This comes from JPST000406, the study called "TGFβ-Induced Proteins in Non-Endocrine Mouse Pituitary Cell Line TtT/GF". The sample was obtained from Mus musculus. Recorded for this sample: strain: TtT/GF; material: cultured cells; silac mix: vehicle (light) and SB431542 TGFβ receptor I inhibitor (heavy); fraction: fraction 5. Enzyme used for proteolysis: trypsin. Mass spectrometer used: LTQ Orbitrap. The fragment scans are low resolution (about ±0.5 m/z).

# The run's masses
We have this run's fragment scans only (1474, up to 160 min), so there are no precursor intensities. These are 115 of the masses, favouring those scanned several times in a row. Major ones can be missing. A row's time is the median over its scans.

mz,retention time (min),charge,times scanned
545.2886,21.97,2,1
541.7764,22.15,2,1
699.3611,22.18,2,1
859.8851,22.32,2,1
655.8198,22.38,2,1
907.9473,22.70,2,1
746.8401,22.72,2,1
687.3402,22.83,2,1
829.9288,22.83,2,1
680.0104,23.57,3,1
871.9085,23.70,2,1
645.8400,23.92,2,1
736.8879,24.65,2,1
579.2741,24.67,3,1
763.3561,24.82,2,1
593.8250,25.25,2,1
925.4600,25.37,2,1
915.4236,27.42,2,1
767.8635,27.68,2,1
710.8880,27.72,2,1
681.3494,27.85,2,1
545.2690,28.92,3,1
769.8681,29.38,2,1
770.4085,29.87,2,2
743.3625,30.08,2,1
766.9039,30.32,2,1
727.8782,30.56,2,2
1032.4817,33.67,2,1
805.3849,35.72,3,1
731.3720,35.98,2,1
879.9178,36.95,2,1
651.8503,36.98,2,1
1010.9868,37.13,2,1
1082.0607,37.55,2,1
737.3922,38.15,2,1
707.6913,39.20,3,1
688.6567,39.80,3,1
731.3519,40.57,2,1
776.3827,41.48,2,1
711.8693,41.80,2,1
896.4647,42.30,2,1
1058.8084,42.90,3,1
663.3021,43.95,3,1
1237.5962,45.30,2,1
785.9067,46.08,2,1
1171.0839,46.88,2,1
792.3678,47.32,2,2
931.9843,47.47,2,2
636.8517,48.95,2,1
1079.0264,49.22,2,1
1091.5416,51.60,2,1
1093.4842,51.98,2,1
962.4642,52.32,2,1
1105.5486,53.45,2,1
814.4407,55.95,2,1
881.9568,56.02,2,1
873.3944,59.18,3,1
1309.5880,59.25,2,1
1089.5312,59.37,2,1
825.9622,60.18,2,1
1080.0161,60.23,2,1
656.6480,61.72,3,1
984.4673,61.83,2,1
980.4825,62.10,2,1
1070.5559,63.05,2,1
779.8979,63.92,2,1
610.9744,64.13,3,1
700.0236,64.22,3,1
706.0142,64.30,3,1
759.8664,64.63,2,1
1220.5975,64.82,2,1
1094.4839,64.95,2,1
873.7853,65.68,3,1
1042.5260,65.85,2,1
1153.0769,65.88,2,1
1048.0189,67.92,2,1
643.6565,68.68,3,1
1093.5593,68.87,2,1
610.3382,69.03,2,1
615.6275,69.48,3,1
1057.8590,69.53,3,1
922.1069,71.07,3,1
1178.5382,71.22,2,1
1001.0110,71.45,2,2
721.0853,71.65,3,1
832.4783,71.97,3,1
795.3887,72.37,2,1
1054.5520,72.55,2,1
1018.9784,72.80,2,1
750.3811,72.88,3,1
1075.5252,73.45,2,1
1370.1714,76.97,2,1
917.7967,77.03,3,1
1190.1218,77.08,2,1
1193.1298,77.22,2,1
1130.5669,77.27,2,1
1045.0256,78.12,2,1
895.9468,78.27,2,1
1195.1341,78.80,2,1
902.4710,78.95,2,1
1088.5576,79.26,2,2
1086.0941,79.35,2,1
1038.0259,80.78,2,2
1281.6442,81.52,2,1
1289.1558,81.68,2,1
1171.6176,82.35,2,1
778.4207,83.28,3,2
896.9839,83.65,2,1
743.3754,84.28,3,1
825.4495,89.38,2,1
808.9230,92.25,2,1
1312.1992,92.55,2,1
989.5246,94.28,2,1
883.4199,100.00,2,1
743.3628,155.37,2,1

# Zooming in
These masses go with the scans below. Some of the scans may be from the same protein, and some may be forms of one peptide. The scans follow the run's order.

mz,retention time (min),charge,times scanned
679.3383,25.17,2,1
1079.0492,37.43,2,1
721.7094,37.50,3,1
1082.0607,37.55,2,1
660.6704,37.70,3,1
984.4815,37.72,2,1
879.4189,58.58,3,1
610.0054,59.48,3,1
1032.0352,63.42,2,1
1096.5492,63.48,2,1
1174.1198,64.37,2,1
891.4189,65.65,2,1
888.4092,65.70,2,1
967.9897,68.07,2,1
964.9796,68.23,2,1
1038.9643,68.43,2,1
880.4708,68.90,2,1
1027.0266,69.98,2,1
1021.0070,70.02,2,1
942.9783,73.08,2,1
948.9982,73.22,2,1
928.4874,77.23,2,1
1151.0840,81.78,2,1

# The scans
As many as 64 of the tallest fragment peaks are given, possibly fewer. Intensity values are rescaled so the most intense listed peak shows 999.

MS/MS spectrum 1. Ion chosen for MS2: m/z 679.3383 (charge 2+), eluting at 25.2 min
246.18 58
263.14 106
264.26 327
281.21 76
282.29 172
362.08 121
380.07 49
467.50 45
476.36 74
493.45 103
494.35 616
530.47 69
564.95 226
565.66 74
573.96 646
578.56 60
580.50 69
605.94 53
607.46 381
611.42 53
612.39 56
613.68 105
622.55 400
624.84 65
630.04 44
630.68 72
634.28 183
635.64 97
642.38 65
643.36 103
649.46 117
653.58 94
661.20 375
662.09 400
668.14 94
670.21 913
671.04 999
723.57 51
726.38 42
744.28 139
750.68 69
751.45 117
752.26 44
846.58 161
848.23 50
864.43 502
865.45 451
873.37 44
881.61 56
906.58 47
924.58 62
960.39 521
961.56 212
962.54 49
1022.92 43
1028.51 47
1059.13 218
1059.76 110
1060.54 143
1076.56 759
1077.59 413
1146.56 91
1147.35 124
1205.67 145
Best candidate: NPSVSEHLPDEK(+6.02)
Match confidence: high
Other possibilities: none
From: Pericentriolar material 1 protein (Pcm1, Q9R0L6)
Ions assigned:
- b3-H2O, 281.21
- y2, 282.29
- y4-H2O, 476.36
- y4, 494.35
- y10-H2O^2, 564.95
- y10^2, 573.96
- y5, 607.46
- y11^2, 622.55
- prec-H2O^2, 670.21
- y6-H2O, 726.38
- y6, 744.28
- b7, 751.45
- b7 M+1, 752.26
- b8-H2O, 846.58
- b8, 864.43
- y7, 873.37
- y8, 960.39
- y9, 1059.76
- b10, 1076.56
- b10 M+1, 1077.59
- y10, 1146.56
- b11, 1205.67

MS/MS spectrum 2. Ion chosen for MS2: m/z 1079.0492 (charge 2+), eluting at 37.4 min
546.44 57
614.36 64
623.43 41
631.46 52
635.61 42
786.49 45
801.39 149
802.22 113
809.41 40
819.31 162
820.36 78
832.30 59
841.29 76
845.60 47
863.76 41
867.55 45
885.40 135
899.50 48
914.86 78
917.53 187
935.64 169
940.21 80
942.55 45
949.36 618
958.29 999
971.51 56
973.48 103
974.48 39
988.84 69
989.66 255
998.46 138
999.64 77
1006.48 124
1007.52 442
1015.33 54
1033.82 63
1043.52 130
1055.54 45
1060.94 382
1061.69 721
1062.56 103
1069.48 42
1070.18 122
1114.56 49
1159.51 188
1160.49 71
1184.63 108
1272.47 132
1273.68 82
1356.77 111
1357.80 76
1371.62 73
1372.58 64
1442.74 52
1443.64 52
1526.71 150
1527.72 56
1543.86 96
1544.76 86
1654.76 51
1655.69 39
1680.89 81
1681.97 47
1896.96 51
Best candidate: IEPHHTAVLGEGDAVQLENK
Match confidence: high
Other possibilities: none
From: Pirin (Pir, Q9D711)
Ions assigned:
- y5, 631.46
- b7, 786.49
- y7, 801.39
- b8, 885.40
- y8-NH3, 899.50
- b18^2 or y18-H2O^2, 949.36
- y18^2, 958.29
- y9, 973.48
- y9 M+1, 974.48
- b9, 998.46
- b9 M+1, 999.64
- b19^2, 1006.48
- b10, 1055.54
- prec-H2O^2, 1070.18
- y11, 1159.51
- y11 M+1, 1160.49
- b11, 1184.63
- y12, 1272.47
- b13, 1356.77
- b13 M+1, 1357.80
- y13, 1371.62
- y13 M+1, 1372.58
- y14, 1442.74
- y14 M+1, 1443.64
- b15, 1526.71
- b15 M+1, 1527.72
- y15, 1543.86
- y15 M+1, 1544.76
- b16, 1654.76
- b16 M+1, 1655.69
- y16, 1680.89
- y16 M+1, 1681.97

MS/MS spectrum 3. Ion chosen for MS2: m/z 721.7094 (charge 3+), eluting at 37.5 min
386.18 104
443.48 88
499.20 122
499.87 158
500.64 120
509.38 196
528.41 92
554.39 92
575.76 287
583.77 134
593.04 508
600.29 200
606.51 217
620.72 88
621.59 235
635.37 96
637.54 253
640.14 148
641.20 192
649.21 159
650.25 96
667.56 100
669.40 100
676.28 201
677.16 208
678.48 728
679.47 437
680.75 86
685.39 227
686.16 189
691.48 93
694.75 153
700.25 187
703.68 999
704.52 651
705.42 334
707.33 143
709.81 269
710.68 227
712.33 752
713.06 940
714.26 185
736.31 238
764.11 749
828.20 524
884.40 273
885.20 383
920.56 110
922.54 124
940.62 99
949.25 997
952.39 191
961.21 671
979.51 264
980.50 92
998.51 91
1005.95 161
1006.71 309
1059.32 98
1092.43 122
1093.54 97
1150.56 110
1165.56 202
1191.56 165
Compared with scan 2, the neutral mass is about 6.02 Da heavier. The peaks in common include scan 2's b9. Moved by the same mass, divided by the ion's charge: that scan's y9 to 979.51, y11 to 1165.56, y18^2 to 961.21.
Best candidate: IEPHHTAVLGEGDAVQLENK(+6.02)
Match confidence: high
Other possibilities: none
From: Pirin (Pir, Q9D711)
Ions assigned:
- b9^2, 499.87
- y4, 509.38
- b10^2, 528.41
- y11^2 or b11-H2O^2, 583.77
- b11^2, 593.04
- b12^2, 621.59
- y12^2, 640.14
- y18^3, 641.20
- y6, 736.31
- b15^2, 764.11
- b16^2, 828.20
- b17^2, 884.40
- y8, 922.54
- b18^2, 949.25
- y18^2, 961.21
- y9, 979.51
- b9, 998.51
- b19^2, 1005.95
- y11, 1165.56

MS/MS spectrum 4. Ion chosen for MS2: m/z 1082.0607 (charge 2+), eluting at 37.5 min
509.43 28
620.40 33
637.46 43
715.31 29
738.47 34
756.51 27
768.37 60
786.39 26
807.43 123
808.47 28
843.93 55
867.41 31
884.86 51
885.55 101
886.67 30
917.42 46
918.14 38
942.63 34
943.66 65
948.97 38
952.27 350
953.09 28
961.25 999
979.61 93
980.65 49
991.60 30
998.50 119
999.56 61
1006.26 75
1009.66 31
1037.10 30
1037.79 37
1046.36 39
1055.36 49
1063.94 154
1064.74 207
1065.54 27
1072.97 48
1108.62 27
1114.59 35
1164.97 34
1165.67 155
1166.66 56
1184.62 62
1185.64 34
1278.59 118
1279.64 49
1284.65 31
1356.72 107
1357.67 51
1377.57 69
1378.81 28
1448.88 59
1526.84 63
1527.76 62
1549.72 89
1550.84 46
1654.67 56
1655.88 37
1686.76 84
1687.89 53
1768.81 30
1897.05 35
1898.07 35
Same neutral mass as scan 3, in a different charge state and at about the same time. Shared peaks include scan 3's b9, y4, y9, y11 and y18^2.
Best candidate: IEPHHTAVLGEGDAVQLENK(+6.02)
Match confidence: high
Other possibilities: none
From: Pirin (Pir, Q9D711)
Ions assigned:
- y4, 509.43
- y5-NH3, 620.40
- y5, 637.46
- b6, 715.31
- b7-H2O, 768.37
- b7, 786.39
- y7, 807.43
- y7 M+1, 808.47
- y16^2, 843.93
- b8-H2O, 867.41
- b8, 885.55
- b8 M+1, 886.67
- y18-H2O^2, 952.27
- y18^2, 961.25
- y9, 979.61
- b9, 998.50
- b9 M+1, 999.56
- b10, 1055.36
- y10, 1108.62
- y11, 1165.67
- b11, 1184.62
- b11 M+1, 1185.64
- y12, 1278.59
- y12 M+1, 1279.64
- b13, 1356.72
- b13 M+1, 1357.67
- y13, 1377.57
- y14, 1448.88
- b15, 1526.84
- b15 M+1, 1527.76
- y15, 1549.72
- y15 M+1, 1550.84
- b16, 1654.67
- y16, 1686.76
- y16 M+1, 1687.89
- b18, 1897.05
- b18 M+1, 1898.07

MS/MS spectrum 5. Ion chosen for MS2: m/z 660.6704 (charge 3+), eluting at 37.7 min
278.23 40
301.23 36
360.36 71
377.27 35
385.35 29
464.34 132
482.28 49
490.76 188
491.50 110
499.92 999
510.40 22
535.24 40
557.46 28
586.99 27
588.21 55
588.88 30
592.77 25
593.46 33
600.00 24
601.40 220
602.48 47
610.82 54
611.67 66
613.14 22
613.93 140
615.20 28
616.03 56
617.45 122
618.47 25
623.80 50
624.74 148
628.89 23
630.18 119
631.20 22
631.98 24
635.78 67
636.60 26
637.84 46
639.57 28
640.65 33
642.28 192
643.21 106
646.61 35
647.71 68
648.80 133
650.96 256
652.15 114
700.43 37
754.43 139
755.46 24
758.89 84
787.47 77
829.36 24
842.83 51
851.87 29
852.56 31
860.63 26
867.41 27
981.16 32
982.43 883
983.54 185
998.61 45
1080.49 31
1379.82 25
Best candidate: FR(+6.02)AEEDIDPNSVHSVPR(+6.02)
Match confidence: high
Other possibilities: none
From: Fibulin-2 (Fbln2, P37889)
Ions assigned:
- y2, 278.23
- y3-NH3, 360.36
- y3, 377.27
- y4, 464.34
- y9-H2O^2, 490.76
- y9^2, 499.92
- b4, 510.40
- y10^2, 557.46
- y5, 601.40
- y5 M+1, 602.48
- y11^2, 613.93
- y6, 700.43
- b6, 754.43
- b6 M+1, 755.46
- b13^2, 758.89
- y7, 787.47
- b15^2, 851.87
- b7, 867.41
- b8, 982.43
- b8 M+1, 983.54
- y9, 998.61
- b12, 1379.82

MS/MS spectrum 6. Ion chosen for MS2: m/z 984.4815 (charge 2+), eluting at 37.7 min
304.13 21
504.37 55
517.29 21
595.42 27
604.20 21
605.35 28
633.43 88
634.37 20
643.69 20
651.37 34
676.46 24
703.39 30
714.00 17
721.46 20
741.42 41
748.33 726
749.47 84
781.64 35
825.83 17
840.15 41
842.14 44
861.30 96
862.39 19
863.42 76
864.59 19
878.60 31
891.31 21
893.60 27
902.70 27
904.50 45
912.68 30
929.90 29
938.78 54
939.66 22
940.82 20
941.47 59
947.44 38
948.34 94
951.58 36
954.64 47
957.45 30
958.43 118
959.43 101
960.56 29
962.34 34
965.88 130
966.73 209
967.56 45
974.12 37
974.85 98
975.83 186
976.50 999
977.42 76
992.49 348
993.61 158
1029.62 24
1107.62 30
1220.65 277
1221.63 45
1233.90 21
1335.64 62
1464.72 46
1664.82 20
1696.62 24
Best candidate: FRAEEDIDPNSVHSVPR
Match confidence: high
Other possibilities: none
From: Fibulin-2 (Fbln2, P37889)
Ions assigned:
- b2, 304.13
- b4, 504.37
- y5, 595.42
- a5, 605.35
- b5, 633.43
- b5 M+1, 634.37
- y6-H2O, 676.46
- b6, 748.33
- b6 M+1, 749.47
- b7, 861.30
- b7 M+1, 862.39
- b8-H2O, 958.43
- prec-H2O^2, 975.83
- b8, 976.50
- b8 M+1, 977.42
- y9, 992.49
- y9 M+1, 993.61
- y10, 1107.62
- y11, 1220.65
- y11 M+1, 1221.63
- y12, 1335.64
- y13, 1464.72
- y15, 1664.82

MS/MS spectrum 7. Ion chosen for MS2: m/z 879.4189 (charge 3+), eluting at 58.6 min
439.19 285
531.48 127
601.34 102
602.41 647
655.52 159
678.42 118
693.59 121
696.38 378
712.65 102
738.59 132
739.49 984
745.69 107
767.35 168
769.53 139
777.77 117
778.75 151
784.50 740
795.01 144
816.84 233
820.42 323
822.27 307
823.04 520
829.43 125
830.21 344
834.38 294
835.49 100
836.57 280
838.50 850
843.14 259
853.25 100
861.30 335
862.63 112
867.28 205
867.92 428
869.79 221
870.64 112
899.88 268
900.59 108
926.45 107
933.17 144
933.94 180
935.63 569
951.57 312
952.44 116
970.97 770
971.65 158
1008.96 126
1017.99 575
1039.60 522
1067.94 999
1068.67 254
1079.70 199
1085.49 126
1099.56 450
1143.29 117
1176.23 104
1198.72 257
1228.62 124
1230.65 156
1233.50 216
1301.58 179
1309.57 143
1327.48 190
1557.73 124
Best candidate: GIDSEGHAANFVETEQIVHYSGNR(+6.02)
Match confidence: high
Other possibilities: none
From: Phosphatidylinositol-3-phosphatase SAC1 (Sacm1l, Q9EP69)
Ions assigned:
- y4, 439.19
- y5, 602.41
- y11^2 or b13-H2O^2, 655.52
- y18^3, 693.59
- b7, 696.38
- y19^3, 712.65
- y6, 739.49
- b8, 767.35
- y13^2, 769.53
- y21^3, 784.50
- b9-H2O, 820.42
- y22^3, 823.04
- y7, 838.50
- y14^2, 843.14
- y15^2 or b17^2, 899.88
- y16^2, 935.63
- y8, 951.57
- y17^2, 970.97
- b19^2, 1017.99
- y18^2, 1039.60
- y19^2, 1067.94
- y9, 1079.70
- b11 or b20^2, 1099.56
- b21^2, 1143.29
- y21^2, 1176.23
- b12, 1198.72
- b23^2, 1228.62
- y22^2, 1233.50
- b15, 1557.73

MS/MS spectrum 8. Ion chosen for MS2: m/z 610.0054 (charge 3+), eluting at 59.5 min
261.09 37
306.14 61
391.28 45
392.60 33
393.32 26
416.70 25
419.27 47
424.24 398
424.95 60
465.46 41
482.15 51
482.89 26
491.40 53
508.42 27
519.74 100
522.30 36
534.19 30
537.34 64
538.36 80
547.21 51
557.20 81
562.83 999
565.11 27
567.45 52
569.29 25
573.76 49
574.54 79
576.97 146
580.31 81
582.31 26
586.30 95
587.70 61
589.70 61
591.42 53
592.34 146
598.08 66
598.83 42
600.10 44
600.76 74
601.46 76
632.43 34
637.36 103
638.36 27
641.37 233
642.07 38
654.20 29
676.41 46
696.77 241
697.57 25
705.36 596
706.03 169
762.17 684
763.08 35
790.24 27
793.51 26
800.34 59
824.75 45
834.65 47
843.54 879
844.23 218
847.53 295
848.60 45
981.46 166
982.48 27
Best candidate: AAYLQENGK(+6.02)PLDEVLR(+6.02)
Match confidence: high
Other possibilities: none
From: Annexin A1 (Anxa1, P10107)
Ions assigned:
- b3, 306.14
- y3, 393.32
- b4, 419.27
- b8^2, 424.24
- y9^2, 519.74
- y4, 522.30
- b5, 547.21
- y14^3, 562.83
- y10^2, 576.97
- y15^3, 586.30
- y5, 637.36
- y5 M+1, 638.36
- y11^2, 641.37
- b6, 676.41
- y12^2, 705.36
- y13^2, 762.17
- y14^2, 843.54
- y7, 847.53
- y7 M+1, 848.60
- b9, 981.46
- b9 M+1, 982.48

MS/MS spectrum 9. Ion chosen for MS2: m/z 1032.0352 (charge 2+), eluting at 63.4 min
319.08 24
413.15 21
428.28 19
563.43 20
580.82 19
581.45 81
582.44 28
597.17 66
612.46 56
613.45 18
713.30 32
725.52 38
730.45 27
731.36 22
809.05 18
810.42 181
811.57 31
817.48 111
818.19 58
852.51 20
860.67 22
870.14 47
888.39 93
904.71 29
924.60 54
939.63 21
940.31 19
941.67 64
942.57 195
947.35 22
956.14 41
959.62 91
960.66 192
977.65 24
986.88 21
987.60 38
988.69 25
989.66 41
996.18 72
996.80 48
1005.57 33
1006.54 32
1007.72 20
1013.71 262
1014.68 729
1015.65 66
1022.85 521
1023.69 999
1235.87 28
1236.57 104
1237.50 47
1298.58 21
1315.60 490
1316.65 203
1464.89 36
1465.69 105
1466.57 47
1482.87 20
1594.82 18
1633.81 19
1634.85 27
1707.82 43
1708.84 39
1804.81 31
Best candidate: QGPFPSK(+6.02)PPVPDNDEIWK(+6.02)
Match confidence: high
Other possibilities: none
From: Protein PRRC2C (Prrc2c, Q3TLH4)
Ions assigned:
- b4-NH3, 413.15
- y4-H2O, 563.43
- y4, 581.45
- y4 M+1, 582.44
- b6-NH3, 597.17
- y12^2, 725.52
- b7-H2O, 730.45
- y6, 810.42
- y6 M+1, 811.57
- a8 or y14^2, 817.48
- b9-H2O, 924.60
- y16^2, 939.63
- b9, 942.57
- y8-NH3, 1005.57
- a10, 1013.71
- prec-H2O^2, 1022.85
- b12-H2O, 1235.87
- b12-NH3, 1236.57
- b12-NH3 M+1, 1237.50
- y11-NH3, 1298.58
- y11, 1315.60
- y11 M+1, 1316.65
- b14-H2O, 1464.89
- b14-NH3, 1465.69
- b14-NH3 M+1, 1466.57
- b14, 1482.87
- b15-NH3, 1594.82
- b16-NH3, 1707.82
- b16-NH3 M+1, 1708.84

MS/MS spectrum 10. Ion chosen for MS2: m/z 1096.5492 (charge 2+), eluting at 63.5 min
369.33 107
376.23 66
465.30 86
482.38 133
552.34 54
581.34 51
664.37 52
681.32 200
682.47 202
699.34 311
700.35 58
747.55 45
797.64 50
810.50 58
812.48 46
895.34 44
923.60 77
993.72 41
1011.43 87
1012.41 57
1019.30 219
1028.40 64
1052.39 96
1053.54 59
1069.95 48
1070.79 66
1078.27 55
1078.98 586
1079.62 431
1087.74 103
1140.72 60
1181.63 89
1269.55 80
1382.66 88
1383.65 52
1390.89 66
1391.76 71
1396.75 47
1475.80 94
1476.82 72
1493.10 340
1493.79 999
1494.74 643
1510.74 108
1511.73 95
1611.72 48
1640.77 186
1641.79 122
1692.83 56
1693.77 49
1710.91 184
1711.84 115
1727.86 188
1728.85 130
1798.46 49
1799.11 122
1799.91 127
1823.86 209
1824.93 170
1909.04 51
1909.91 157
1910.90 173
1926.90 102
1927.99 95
Best candidate: HQQASFPSQEELQTVISEK(+6.02)
Match confidence: high
Other possibilities: none
From: Kinectin 1 (Ktn1, F8VQC7)
Ions assigned:
- y3, 369.33
- b3-H2O, 376.23
- b4, 465.30
- y4, 482.38
- b5, 552.34
- y5, 581.34
- y6-H2O, 664.37
- b6-H2O, 681.32
- y6, 682.47
- b6, 699.34
- b6 M+1, 700.35
- y7, 810.50
- y8, 923.60
- b9, 1011.43
- b9 M+1, 1012.41
- y18-H2O^2, 1019.30
- y9, 1052.39
- y9 M+1, 1053.54
- prec-H2O^2, 1087.74
- b10, 1140.72
- y10, 1181.63
- b11, 1269.55
- b12, 1382.66
- b12 M+1, 1383.65
- y12, 1396.75
- y13-H2O, 1475.80
- y13, 1493.79
- y13 M+1, 1494.74
- b13, 1510.74
- b13 M+1, 1511.73
- b14, 1611.72
- y14, 1640.77
- y14 M+1, 1641.79
- b15-H2O, 1692.83
- b15, 1710.91
- b15 M+1, 1711.84
- y15, 1727.86
- y15 M+1, 1728.85
- y16, 1799.11
- b16, 1823.86
- b16 M+1, 1824.93
- y17-H2O, 1909.04
- y17-NH3, 1909.91
- y17, 1926.90
- y17 M+1, 1927.99

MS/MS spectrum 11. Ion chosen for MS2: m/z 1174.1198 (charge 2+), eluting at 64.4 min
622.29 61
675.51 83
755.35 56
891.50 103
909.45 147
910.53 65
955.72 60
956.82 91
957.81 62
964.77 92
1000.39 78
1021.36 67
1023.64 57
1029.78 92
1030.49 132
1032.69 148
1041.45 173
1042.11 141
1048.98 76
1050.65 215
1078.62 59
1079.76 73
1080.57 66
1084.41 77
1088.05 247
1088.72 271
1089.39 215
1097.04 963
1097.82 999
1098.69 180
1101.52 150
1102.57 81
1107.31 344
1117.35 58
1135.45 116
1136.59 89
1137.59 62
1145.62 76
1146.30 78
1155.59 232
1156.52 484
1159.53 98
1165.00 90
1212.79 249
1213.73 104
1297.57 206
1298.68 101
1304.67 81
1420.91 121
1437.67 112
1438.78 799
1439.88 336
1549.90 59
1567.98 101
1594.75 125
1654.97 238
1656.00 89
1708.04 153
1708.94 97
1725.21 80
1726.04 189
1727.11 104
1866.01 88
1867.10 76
Best candidate: GPPPSWASEPER(+6.02)PSILSASELK(+6.02)
Match confidence: high
Other possibilities: none
From: Protein PRRC2C (Prrc2c, Q3TLH4)
Ions assigned:
- b7-H2O, 675.51
- b9-H2O, 891.50
- b9, 909.45
- b9 M+1, 910.53
- y17^2, 956.82
- y18^2, 1000.39
- y10-H2O or b20-H2O^2, 1032.69
- y19^2, 1048.98
- y10, 1050.65
- y20^2, 1097.04
- b11-H2O, 1117.35
- b11, 1135.45
- b11 M+1, 1136.59
- y21^2, 1145.62
- prec-H2O^2, 1165.00
- y11, 1212.79
- y11 M+1, 1213.73
- b12, 1297.57
- b12 M+1, 1298.68
- y13-H2O, 1420.91
- y13, 1438.78
- y13 M+1, 1439.88
- y14-H2O, 1549.90
- y14, 1567.98
- b15, 1594.75
- y15, 1654.97
- y15 M+1, 1656.00
- b16 or y16-H2O, 1708.04
- y16, 1726.04
- y16 M+1, 1727.11
- b18, 1866.01
- b18 M+1, 1867.10

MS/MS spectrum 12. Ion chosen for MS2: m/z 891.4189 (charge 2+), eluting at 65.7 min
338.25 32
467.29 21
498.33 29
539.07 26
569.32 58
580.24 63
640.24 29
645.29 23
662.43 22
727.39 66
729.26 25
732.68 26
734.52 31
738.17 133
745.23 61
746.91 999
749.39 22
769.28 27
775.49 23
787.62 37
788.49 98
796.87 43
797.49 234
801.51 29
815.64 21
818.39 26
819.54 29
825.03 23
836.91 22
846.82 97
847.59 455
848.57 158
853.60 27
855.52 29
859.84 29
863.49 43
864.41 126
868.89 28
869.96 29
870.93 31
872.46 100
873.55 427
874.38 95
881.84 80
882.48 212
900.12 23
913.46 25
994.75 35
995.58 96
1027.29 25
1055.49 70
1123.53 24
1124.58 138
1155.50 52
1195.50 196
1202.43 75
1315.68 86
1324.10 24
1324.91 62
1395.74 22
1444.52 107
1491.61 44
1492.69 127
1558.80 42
Best candidate: GMTPAEAEMHFLENAK(+6.02)
Match confidence: high
Other possibilities: none
From: Band 4.1-like protein 3 (Epb41l3, Q9WV92)
Ions assigned:
- y3, 338.25
- y4, 467.29
- y8^2, 498.33
- b6-H2O, 569.32
- y5, 580.24
- b7-H2O, 640.24
- y6, 727.39
- y13^2, 746.91
- b8-H2O, 769.28
- y14-H2O^2, 788.49
- y14^2, 797.49
- y7, 864.41
- prec-H2O^2, 882.48
- y8, 995.58
- b10, 1055.49
- y9, 1124.58
- y10, 1195.50
- b11, 1202.43
- b12, 1315.68
- y12, 1395.74
- b13, 1444.52
- y13, 1492.69
- b14, 1558.80

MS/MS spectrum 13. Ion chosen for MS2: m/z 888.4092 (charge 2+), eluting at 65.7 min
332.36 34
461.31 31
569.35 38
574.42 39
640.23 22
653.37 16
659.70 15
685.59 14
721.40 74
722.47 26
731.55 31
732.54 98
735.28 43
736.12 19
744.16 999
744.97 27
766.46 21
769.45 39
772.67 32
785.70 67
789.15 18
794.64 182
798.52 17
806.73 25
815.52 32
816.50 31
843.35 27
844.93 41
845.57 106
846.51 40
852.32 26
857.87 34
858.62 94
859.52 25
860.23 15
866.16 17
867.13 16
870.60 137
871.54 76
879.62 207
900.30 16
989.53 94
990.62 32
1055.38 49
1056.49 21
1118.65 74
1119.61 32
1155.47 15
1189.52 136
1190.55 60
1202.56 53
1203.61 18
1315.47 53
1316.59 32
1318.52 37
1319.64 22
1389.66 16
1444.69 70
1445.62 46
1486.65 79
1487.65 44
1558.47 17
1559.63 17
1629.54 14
Against scan 12, the neutral mass is about 6.02 Da lighter. The peaks in common include scan 12's b10, b11, b12 and b13. Moved by the same mass: scan 12's y3 to 332.36, y4 to 461.31, y5 to 574.42, y6 to 721.40, y7 to 858.62.
Best candidate: GMTPAEAEMHFLENAK
Match confidence: high
Other possibilities: none
From: Band 4.1-like protein 3 (Epb41l3, Q9WV92)
Ions assigned:
- y3, 332.36
- y4, 461.31
- b6-H2O, 569.35
- y5, 574.42
- b7-H2O, 640.23
- y6, 721.40
- y6 M+1, 722.47
- y13^2, 744.16
- b8-H2O, 769.45
- y14^2, 794.64
- y7, 858.62
- y7 M+1, 859.52
- prec-H2O^2, 879.62
- y8, 989.53
- y8 M+1, 990.62
- b10, 1055.38
- b10 M+1, 1056.49
- y9, 1118.65
- y9 M+1, 1119.61
- y10, 1189.52
- y10 M+1, 1190.55
- b11, 1202.56
- b11 M+1, 1203.61
- b12, 1315.47
- b12 M+1, 1316.59
- y11, 1318.52
- y11 M+1, 1319.64
- b13, 1444.69
- b13 M+1, 1445.62
- y13, 1486.65
- y13 M+1, 1487.65

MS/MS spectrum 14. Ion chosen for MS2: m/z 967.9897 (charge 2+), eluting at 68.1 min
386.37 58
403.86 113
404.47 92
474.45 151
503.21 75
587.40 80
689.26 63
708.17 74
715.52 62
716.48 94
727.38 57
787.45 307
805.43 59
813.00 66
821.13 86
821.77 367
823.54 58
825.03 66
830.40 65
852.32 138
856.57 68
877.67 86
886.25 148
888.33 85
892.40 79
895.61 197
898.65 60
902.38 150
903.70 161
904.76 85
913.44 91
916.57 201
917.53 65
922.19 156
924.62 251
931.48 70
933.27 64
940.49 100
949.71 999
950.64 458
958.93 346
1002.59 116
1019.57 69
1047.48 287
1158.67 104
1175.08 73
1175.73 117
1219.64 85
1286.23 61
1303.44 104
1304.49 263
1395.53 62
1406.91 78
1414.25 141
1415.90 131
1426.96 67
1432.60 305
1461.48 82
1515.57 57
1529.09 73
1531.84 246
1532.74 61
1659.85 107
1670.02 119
Best candidate: FQQVQEQMEAEIAHLK(+6.02)
Match confidence: high
Other possibilities: none
From: Kinectin 1 (Ktn1, F8VQC7)
Ions assigned:
- y4, 474.45
- b4, 503.21
- y5, 587.40
- y6, 716.48
- y7, 787.45
- y14-H2O^2, 821.77
- y14^2, 830.40
- b7, 888.33
- y8-H2O, 898.65
- y8, 916.57
- y8 M+1, 917.53
- prec-H2O^2, 958.93
- b8, 1019.57
- y9, 1047.48
- y10-NH3, 1158.67
- y10, 1175.73
- b10, 1219.64
- y11, 1304.49
- y12, 1432.60
- b12, 1461.48
- b13-NH3, 1515.57
- y13, 1531.84
- y14, 1659.85

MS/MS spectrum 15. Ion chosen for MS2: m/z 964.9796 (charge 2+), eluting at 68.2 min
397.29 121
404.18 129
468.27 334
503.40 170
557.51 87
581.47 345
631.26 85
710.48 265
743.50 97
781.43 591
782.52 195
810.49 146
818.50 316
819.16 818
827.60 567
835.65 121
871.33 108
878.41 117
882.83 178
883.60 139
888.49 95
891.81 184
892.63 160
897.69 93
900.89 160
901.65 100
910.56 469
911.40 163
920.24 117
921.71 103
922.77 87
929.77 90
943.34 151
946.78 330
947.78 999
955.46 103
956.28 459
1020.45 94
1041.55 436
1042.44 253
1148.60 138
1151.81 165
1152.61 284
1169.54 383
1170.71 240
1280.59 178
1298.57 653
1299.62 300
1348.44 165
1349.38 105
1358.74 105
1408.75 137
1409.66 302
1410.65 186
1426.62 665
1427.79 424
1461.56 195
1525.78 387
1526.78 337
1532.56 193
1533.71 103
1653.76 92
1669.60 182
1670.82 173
Relative to scan 14, the neutral mass is about 6.02 Da lighter. Recurring here: that scan's b4, b7 and b12. Moved by the same mass: that scan's y4 to 468.27, y5 to 581.47, y6 to 710.48, y7 to 781.43, y8 to 910.56.
Best candidate: FQQVQEQMEAEIAHLK
Match confidence: high
Other possibilities: none
From: Kinectin 1 (Ktn1, F8VQC7)
Ions assigned:
- y3, 397.29
- b3, 404.18
- y4, 468.27
- b4, 503.40
- y5, 581.47
- b5, 631.26
- y6, 710.48
- b6-NH3, 743.50
- y7, 781.43
- y7 M+1, 782.52
- y14^2, 827.60
- b14^2, 835.65
- b7-NH3, 871.33
- b7, 888.49
- y15^2 or b15^2, 891.81
- y8, 910.56
- y8 M+1, 911.40
- prec-H2O^2, 956.28
- y9, 1041.55
- y9 M+1, 1042.44
- b9, 1148.60
- y10-NH3, 1152.61
- y10, 1169.54
- y10 M+1, 1170.71
- y11-H2O, 1280.59
- y11, 1298.57
- y11 M+1, 1299.62
- b11, 1348.44
- b11 M+1, 1349.38
- y12-H2O, 1408.75
- y12, 1426.62
- y12 M+1, 1427.79
- b12, 1461.56
- y13, 1525.78
- y13 M+1, 1526.78
- b13, 1532.56
- b13 M+1, 1533.71
- y14, 1653.76
- b14, 1669.60

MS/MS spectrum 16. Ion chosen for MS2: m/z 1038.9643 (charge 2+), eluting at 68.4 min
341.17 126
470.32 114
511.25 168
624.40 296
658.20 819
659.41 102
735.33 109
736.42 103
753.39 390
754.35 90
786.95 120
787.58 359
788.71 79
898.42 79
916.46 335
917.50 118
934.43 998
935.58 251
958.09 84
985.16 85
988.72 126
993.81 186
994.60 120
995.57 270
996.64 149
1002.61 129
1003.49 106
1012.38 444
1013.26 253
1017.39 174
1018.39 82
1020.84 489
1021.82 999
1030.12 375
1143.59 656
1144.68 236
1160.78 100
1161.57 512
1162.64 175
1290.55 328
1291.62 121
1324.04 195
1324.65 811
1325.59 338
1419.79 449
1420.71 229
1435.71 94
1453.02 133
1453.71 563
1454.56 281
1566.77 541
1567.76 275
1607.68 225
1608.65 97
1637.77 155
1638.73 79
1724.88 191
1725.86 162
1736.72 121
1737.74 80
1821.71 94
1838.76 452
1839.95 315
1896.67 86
Best candidate: THNSALEYNIFEGMEC(+57.02)R(+6.02)
Match confidence: high
Other possibilities: none
From: Dihydropyrimidinase-related protein 2 (Dpysl2, O08553)
Ions assigned:
- y2, 341.17
- y3, 470.32
- b5, 511.25
- b6, 624.40
- y5, 658.20
- b7-H2O, 735.33
- b7, 753.39
- b7 M+1, 754.35
- b8-H2O, 898.42
- b8, 916.46
- b8 M+1, 917.50
- y7, 934.43
- y7 M+1, 935.58
- y16^2, 988.72
- prec-H2O^2, 1030.12
- b10, 1143.59
- b10 M+1, 1144.68
- y9, 1161.57
- y9 M+1, 1162.64
- b11, 1290.55
- b11 M+1, 1291.62
- y10, 1324.65
- y10 M+1, 1325.59
- b12, 1419.79
- b12 M+1, 1420.71
- y11-H2O, 1435.71
- y11, 1453.71
- y11 M+1, 1454.56
- y12, 1566.77
- y12 M+1, 1567.76
- b14, 1607.68
- b14 M+1, 1608.65
- y13, 1637.77
- y13 M+1, 1638.73
- y14, 1724.88
- y14 M+1, 1725.86
- b15, 1736.72
- b15 M+1, 1737.74
- y15, 1838.76
- y15 M+1, 1839.95

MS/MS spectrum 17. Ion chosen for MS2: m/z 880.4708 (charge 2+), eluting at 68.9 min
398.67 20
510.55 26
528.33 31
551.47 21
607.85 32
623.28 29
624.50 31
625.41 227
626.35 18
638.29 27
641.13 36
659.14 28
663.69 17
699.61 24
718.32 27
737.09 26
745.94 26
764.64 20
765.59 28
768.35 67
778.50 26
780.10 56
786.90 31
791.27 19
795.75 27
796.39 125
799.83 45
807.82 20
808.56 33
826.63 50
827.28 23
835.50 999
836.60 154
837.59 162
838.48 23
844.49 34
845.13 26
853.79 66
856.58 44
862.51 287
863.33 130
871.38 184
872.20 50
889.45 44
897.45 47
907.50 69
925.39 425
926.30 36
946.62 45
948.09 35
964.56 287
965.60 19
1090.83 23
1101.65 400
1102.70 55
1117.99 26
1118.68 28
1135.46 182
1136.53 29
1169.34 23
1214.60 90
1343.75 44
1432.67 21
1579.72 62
Best candidate: STVEELHEPIPSLFR(+6.02)
Match confidence: high
Other possibilities: none
From: Twisted gastrulation protein homolog 1 (Twsg1, Q9EP52)
Ions assigned:
- y4, 528.33
- y9^2, 551.47
- y5, 625.41
- y5 M+1, 626.35
- a7, 768.35
- b7, 796.39
- y7, 835.50
- y7 M+1, 836.60
- prec-H2O^2, 871.38
- a8, 897.45
- b8-H2O, 907.50
- b8, 925.39
- b8 M+1, 926.30
- y8-H2O, 946.62
- y8, 964.56
- y8 M+1, 965.60
- y9, 1101.65
- y9 M+1, 1102.70
- b10, 1135.46
- b10 M+1, 1136.53
- b11-H2O or y10, 1214.60
- y11, 1343.75
- b13, 1432.67
- b14, 1579.72

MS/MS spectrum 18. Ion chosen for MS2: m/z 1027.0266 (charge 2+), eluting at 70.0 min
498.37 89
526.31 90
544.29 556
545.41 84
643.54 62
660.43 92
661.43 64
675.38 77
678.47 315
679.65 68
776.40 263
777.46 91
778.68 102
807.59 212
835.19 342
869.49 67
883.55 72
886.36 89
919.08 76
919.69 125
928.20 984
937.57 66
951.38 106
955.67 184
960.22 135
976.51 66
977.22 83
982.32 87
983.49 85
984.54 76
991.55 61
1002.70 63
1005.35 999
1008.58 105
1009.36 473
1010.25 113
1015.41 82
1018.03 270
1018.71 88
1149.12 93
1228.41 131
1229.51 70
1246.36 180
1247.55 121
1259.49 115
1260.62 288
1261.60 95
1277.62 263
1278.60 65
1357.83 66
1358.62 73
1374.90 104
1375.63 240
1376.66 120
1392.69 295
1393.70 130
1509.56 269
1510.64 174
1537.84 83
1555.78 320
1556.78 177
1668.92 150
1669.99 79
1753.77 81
Best candidate: TPWLYDQEGGVEK(+6.02)PFFK(+6.02)
Match confidence: high
Other possibilities: none
From: Pericentriolar material 1 protein (Pcm1, Q9R0L6)
Ions assigned:
- b4, 498.37
- y4-H2O, 526.31
- y4, 544.29
- y4 M+1, 545.41
- y5-H2O, 660.43
- y5, 678.47
- y5 M+1, 679.65
- b6, 776.40
- b6 M+1, 777.46
- y13^2, 778.68
- y6, 807.59
- y14^2, 835.19
- b7-H2O, 886.36
- y15-H2O^2, 919.08
- y15^2, 928.20
- y16^2, 976.51
- y9-H2O, 1002.70
- b8-H2O, 1015.41
- prec-H2O^2, 1018.03
- y11-NH3, 1260.62
- y11-NH3 M+1, 1261.60
- y11, 1277.62
- y11 M+1, 1278.60
- b12-NH3, 1358.62
- b12, 1375.63
- b12 M+1, 1376.66
- y12, 1392.69
- y12 M+1, 1393.70
- y13-H2O, 1537.84
- y13, 1555.78
- y13 M+1, 1556.78
- y14, 1668.92
- y14 M+1, 1669.99
- b15, 1753.77

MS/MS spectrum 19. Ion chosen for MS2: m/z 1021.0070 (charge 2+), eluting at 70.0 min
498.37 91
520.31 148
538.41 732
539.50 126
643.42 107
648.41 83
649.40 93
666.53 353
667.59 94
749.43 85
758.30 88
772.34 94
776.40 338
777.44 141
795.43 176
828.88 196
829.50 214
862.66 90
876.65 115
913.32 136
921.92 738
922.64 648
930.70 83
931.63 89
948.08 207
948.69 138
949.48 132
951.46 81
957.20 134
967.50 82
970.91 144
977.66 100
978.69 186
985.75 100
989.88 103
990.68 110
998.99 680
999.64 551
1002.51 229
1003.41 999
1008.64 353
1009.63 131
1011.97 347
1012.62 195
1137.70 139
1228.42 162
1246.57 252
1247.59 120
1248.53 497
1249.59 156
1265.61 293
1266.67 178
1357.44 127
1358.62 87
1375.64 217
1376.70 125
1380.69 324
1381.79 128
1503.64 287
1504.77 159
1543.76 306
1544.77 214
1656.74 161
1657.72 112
Relative to scan 18, the neutral mass is about 12.04 Da lighter. Shared peaks include that scan's b4, b6 and b12. Moved by the same mass: scan 18's y5 to 666.53, y6 to 795.43, y11 to 1265.61, y12 to 1380.69, y13 to 1543.76.
Best candidate: TPWLYDQEGGVEKPFFK
Match confidence: high
Other possibilities: none
From: Pericentriolar material 1 protein (Pcm1, Q9R0L6)
Ions assigned:
- b4, 498.37
- y4-H2O, 520.31
- y4, 538.41
- y4 M+1, 539.50
- b5-H2O, 643.42
- y5-H2O, 648.41
- y5-NH3, 649.40
- y5, 666.53
- y5 M+1, 667.59
- b6-H2O, 758.30
- y13^2, 772.34
- b6, 776.40
- y6, 795.43
- y14^2, 828.88
- y15^2, 921.92
- b16^2, 948.08
- y8, 951.46
- y9, 1008.64
- y9 M+1, 1009.63
- prec-H2O^2, 1011.97
- y10, 1137.70
- b11, 1246.57
- b11 M+1, 1247.59
- y11, 1265.61
- y11 M+1, 1266.67
- b12, 1375.64
- b12 M+1, 1376.70
- y12, 1380.69
- y12 M+1, 1381.79
- b13, 1503.64
- b13 M+1, 1504.77
- y13, 1543.76
- y13 M+1, 1544.77
- y14, 1656.74
- y14 M+1, 1657.72

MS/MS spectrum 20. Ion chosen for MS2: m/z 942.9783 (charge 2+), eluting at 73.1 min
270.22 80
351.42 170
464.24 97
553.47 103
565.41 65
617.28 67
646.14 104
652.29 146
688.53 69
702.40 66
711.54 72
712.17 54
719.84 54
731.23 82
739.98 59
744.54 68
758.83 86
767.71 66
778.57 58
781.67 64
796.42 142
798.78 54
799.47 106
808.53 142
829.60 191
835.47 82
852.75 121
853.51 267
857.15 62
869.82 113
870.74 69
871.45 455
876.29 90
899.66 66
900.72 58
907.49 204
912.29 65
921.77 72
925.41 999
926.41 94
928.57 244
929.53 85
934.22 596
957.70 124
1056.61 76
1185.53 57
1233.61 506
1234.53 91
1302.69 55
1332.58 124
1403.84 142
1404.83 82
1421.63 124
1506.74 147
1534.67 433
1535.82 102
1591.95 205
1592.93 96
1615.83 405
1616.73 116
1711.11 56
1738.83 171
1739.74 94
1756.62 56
Best candidate: IRPGEFEQFESTIGFK
Match confidence: high
Other possibilities: none
From: Band 4.1-like protein 3 (Epb41l3, Q9WV92)
Ions assigned:
- b2, 270.22
- y3, 351.42
- y4, 464.24
- b5, 553.47
- y5, 565.41
- y6, 652.29
- b12^2, 711.54
- y7, 781.67
- b14^2, 796.42
- y14-H2O^2, 799.47
- y14^2, 808.53
- b7, 829.60
- y8, 928.57
- y8 M+1, 929.53
- prec-H2O^2, 934.22
- b8, 957.70
- y9, 1056.61
- y10, 1185.53
- b10, 1233.61
- b10 M+1, 1234.53
- b11-H2O, 1302.69
- y11, 1332.58
- b12-H2O, 1403.84
- b12-H2O M+1, 1404.83
- b12, 1421.63
- a13, 1506.74
- b13, 1534.67
- b13 M+1, 1535.82
- b14, 1591.95
- b14 M+1, 1592.93
- y14, 1615.83
- y14 M+1, 1616.73
- b15, 1738.83
- b15 M+1, 1739.74

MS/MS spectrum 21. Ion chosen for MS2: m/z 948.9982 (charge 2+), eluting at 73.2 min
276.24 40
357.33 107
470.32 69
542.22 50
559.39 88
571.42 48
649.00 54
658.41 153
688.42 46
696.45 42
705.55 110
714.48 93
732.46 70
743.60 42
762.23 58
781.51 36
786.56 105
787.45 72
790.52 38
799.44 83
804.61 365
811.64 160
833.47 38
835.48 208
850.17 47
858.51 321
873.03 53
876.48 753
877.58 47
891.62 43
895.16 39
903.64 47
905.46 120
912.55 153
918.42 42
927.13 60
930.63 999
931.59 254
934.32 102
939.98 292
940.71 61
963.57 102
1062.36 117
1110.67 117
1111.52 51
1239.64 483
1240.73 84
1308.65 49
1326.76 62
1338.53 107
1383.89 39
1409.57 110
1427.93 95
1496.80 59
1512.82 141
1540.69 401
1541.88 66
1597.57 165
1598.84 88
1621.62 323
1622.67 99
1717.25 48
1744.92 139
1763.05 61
Best candidate: IR(+6.02)PGEFEQFESTIGFK(+6.02)
Match confidence: high
Other possibilities: none
From: Band 4.1-like protein 3 (Epb41l3, Q9WV92)
Ions assigned:
- b2, 276.24
- y3, 357.33
- y4, 470.32
- b5-NH3, 542.22
- b5, 559.39
- y5, 571.42
- y6, 658.41
- b6-H2O, 688.42
- b12^2, 714.48
- b14^2, 799.44
- y14^2, 811.64
- b7, 835.48
- b15^2, 873.03
- y8, 934.32
- prec-H2O^2, 939.98
- b8, 963.57
- y9, 1062.36
- b9, 1110.67
- b9 M+1, 1111.52
- b10, 1239.64
- b10 M+1, 1240.73
- b11-H2O, 1308.65
- b11, 1326.76
- y11, 1338.53
- b12-H2O, 1409.57
- a13, 1512.82
- b13, 1540.69
- b13 M+1, 1541.88
- b14, 1597.57
- y14, 1621.62
- y14 M+1, 1622.67
- b15, 1744.92

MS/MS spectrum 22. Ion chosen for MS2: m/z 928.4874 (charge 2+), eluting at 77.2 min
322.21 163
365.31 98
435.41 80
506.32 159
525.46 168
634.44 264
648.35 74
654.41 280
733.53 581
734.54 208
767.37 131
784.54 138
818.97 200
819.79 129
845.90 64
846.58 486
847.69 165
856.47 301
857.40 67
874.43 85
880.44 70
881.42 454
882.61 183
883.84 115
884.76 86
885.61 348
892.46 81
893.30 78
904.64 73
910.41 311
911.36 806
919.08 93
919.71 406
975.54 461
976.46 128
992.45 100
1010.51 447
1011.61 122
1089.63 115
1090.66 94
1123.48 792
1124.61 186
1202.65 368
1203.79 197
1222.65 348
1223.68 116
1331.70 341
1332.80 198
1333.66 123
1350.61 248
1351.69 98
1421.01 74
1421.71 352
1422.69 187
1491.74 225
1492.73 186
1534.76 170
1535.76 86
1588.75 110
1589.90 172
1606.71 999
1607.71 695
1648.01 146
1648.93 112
Best candidate: AHLLAQVIENLEC(+57.02)DPK(+6.02)
Match confidence: high
Other possibilities: none
From: m7GpppX diphosphatase (Dcps, Q9DAR7)
Ions assigned:
- b3, 322.21
- y3, 365.31
- b4, 435.41
- b5, 506.32
- b6, 634.44
- y5, 654.41
- b7, 733.53
- b7 M+1, 734.54
- y6, 767.37
- b8, 846.58
- b8 M+1, 847.69
- y7, 881.42
- y7 M+1, 882.61
- prec-H2O^2, 919.71
- b9, 975.54
- b9 M+1, 976.46
- y8-H2O, 992.45
- y8, 1010.51
- y8 M+1, 1011.61
- b10, 1089.63
- b10 M+1, 1090.66
- y9, 1123.48
- y9 M+1, 1124.61
- b11, 1202.65
- b11 M+1, 1203.79
- y10, 1222.65
- y10 M+1, 1223.68
- b12, 1331.70
- b12 M+1, 1332.80
- y11, 1350.61
- y11 M+1, 1351.69
- y12, 1421.71
- y12 M+1, 1422.69
- b13, 1491.74
- b13 M+1, 1492.73
- y13, 1534.76
- y13 M+1, 1535.76
- b14-H2O, 1588.75
- b14, 1606.71
- b14 M+1, 1607.71
- y14, 1648.01
- y14 M+1, 1648.93

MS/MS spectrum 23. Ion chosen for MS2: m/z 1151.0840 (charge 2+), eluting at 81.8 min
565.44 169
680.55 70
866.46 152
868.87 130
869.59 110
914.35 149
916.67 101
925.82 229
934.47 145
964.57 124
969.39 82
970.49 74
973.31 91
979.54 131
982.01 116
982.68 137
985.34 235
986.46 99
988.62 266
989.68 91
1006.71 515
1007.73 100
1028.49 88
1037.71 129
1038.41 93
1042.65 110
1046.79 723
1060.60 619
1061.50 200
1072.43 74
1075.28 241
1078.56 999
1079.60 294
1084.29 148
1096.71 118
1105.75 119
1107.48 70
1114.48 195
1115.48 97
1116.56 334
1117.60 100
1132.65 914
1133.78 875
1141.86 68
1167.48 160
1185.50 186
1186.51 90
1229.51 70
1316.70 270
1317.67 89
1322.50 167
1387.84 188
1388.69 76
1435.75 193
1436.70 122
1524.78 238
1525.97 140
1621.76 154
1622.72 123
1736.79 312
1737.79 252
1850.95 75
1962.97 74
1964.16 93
Best candidate: LNEQYEHASIHLWDLLEGK(+6.02)
Match confidence: high
Other possibilities: none
From: Caprin-1 (Caprin1, Q60865)
Ions assigned:
- y5, 565.44
- y6, 680.55
- y7, 866.46
- b14^2, 868.87
- b7, 914.35
- y8, 979.54
- b16^2, 982.01
- b8, 985.34
- b8 M+1, 986.46
- y17-H2O^2, 1028.49
- y17^2 or b17-H2O^2, 1037.71
- b17^2, 1046.79
- b9, 1072.43
- y9, 1116.56
- y9 M+1, 1117.60
- prec-H2O^2, 1141.86
- b10-H2O, 1167.48
- b10, 1185.50
- b10 M+1, 1186.51
- y10, 1229.51
- y11, 1316.70
- y11 M+1, 1317.67
- b11, 1322.50
- y12, 1387.84
- y12 M+1, 1388.69
- b12, 1435.75
- b12 M+1, 1436.70
- y13, 1524.78
- y13 M+1, 1525.97
- b13, 1621.76
- b13 M+1, 1622.72
- b14, 1736.79
- b14 M+1, 1737.79
- b16, 1962.97
- b16 M+1, 1964.16

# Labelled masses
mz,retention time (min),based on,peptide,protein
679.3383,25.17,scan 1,NPSVSEHLPDEK(+6.02),Pcm1
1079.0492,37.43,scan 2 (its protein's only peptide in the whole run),IEPHHTAVLGEGDAVQLENK,Pir (rests on one peptide)
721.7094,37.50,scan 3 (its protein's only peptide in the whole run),IEPHHTAVLGEGDAVQLENK(+6.02),Pir (rests on one peptide)
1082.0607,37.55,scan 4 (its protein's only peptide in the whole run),IEPHHTAVLGEGDAVQLENK(+6.02),Pir (rests on one peptide)
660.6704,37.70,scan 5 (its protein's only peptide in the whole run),FR(+6.02)AEEDIDPNSVHSVPR(+6.02),Fbln2 (rests on one peptide)
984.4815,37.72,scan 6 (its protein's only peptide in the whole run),FRAEEDIDPNSVHSVPR,Fbln2 (rests on one peptide)
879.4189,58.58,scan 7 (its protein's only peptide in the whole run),GIDSEGHAANFVETEQIVHYSGNR(+6.02),Sacm1l (rests on one peptide)
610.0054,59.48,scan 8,AAYLQENGK(+6.02)PLDEVLR(+6.02),Anxa1
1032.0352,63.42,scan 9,QGPFPSK(+6.02)PPVPDNDEIWK(+6.02),Prrc2c
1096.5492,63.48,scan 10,HQQASFPSQEELQTVISEK(+6.02),Ktn1
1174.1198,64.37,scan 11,GPPPSWASEPER(+6.02)PSILSASELK(+6.02),Prrc2c
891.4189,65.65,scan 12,GMTPAEAEMHFLENAK(+6.02),Epb41l3
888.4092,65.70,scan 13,GMTPAEAEMHFLENAK,Epb41l3
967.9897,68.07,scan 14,FQQVQEQMEAEIAHLK(+6.02),Ktn1
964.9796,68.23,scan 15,FQQVQEQMEAEIAHLK,Ktn1
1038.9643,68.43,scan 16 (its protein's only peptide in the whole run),THNSALEYNIFEGMEC(+57.02)R(+6.02),Dpysl2 (rests on one peptide)
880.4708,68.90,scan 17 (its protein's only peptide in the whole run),STVEELHEPIPSLFR(+6.02),Twsg1 (rests on one peptide)
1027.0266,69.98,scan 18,TPWLYDQEGGVEK(+6.02)PFFK(+6.02),Pcm1
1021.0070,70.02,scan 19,TPWLYDQEGGVEKPFFK,Pcm1
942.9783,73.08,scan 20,IRPGEFEQFESTIGFK,Epb41l3
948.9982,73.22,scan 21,IR(+6.02)PGEFEQFESTIGFK(+6.02),Epb41l3
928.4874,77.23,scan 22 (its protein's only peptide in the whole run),AHLLAQVIENLEC(+57.02)DPK(+6.02),Dcps (rests on one peptide)
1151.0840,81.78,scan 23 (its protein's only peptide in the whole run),LNEQYEHASIHLWDLLEGK(+6.02),Caprin1 (rests on one peptide)

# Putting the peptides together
- Scans 1, 18 and 19: 2 peptides of Pericentriolar material 1 protein (Pcm1, Q9R0L6). These scans cover residues 382-393 and 1206-1222 of its 2025 residues.
- Scans 9 and 11: 2 peptides of Protein PRRC2C (Prrc2c, Q3TLH4). These scans cover residues 283-304 and 430-447 of its 2846 residues.
- Scans 10, 14 and 15: 2 peptides of Kinectin 1 (Ktn1, F8VQC7). These scans cover residues 411-426 and 962-980 of its 1327 residues.
- Scans 12, 13, 20 and 21: 2 peptides of Band 4.1-like protein 3 (Epb41l3, Q9WV92). These scans cover residues 284-299 and 359-374 of its 929 residues.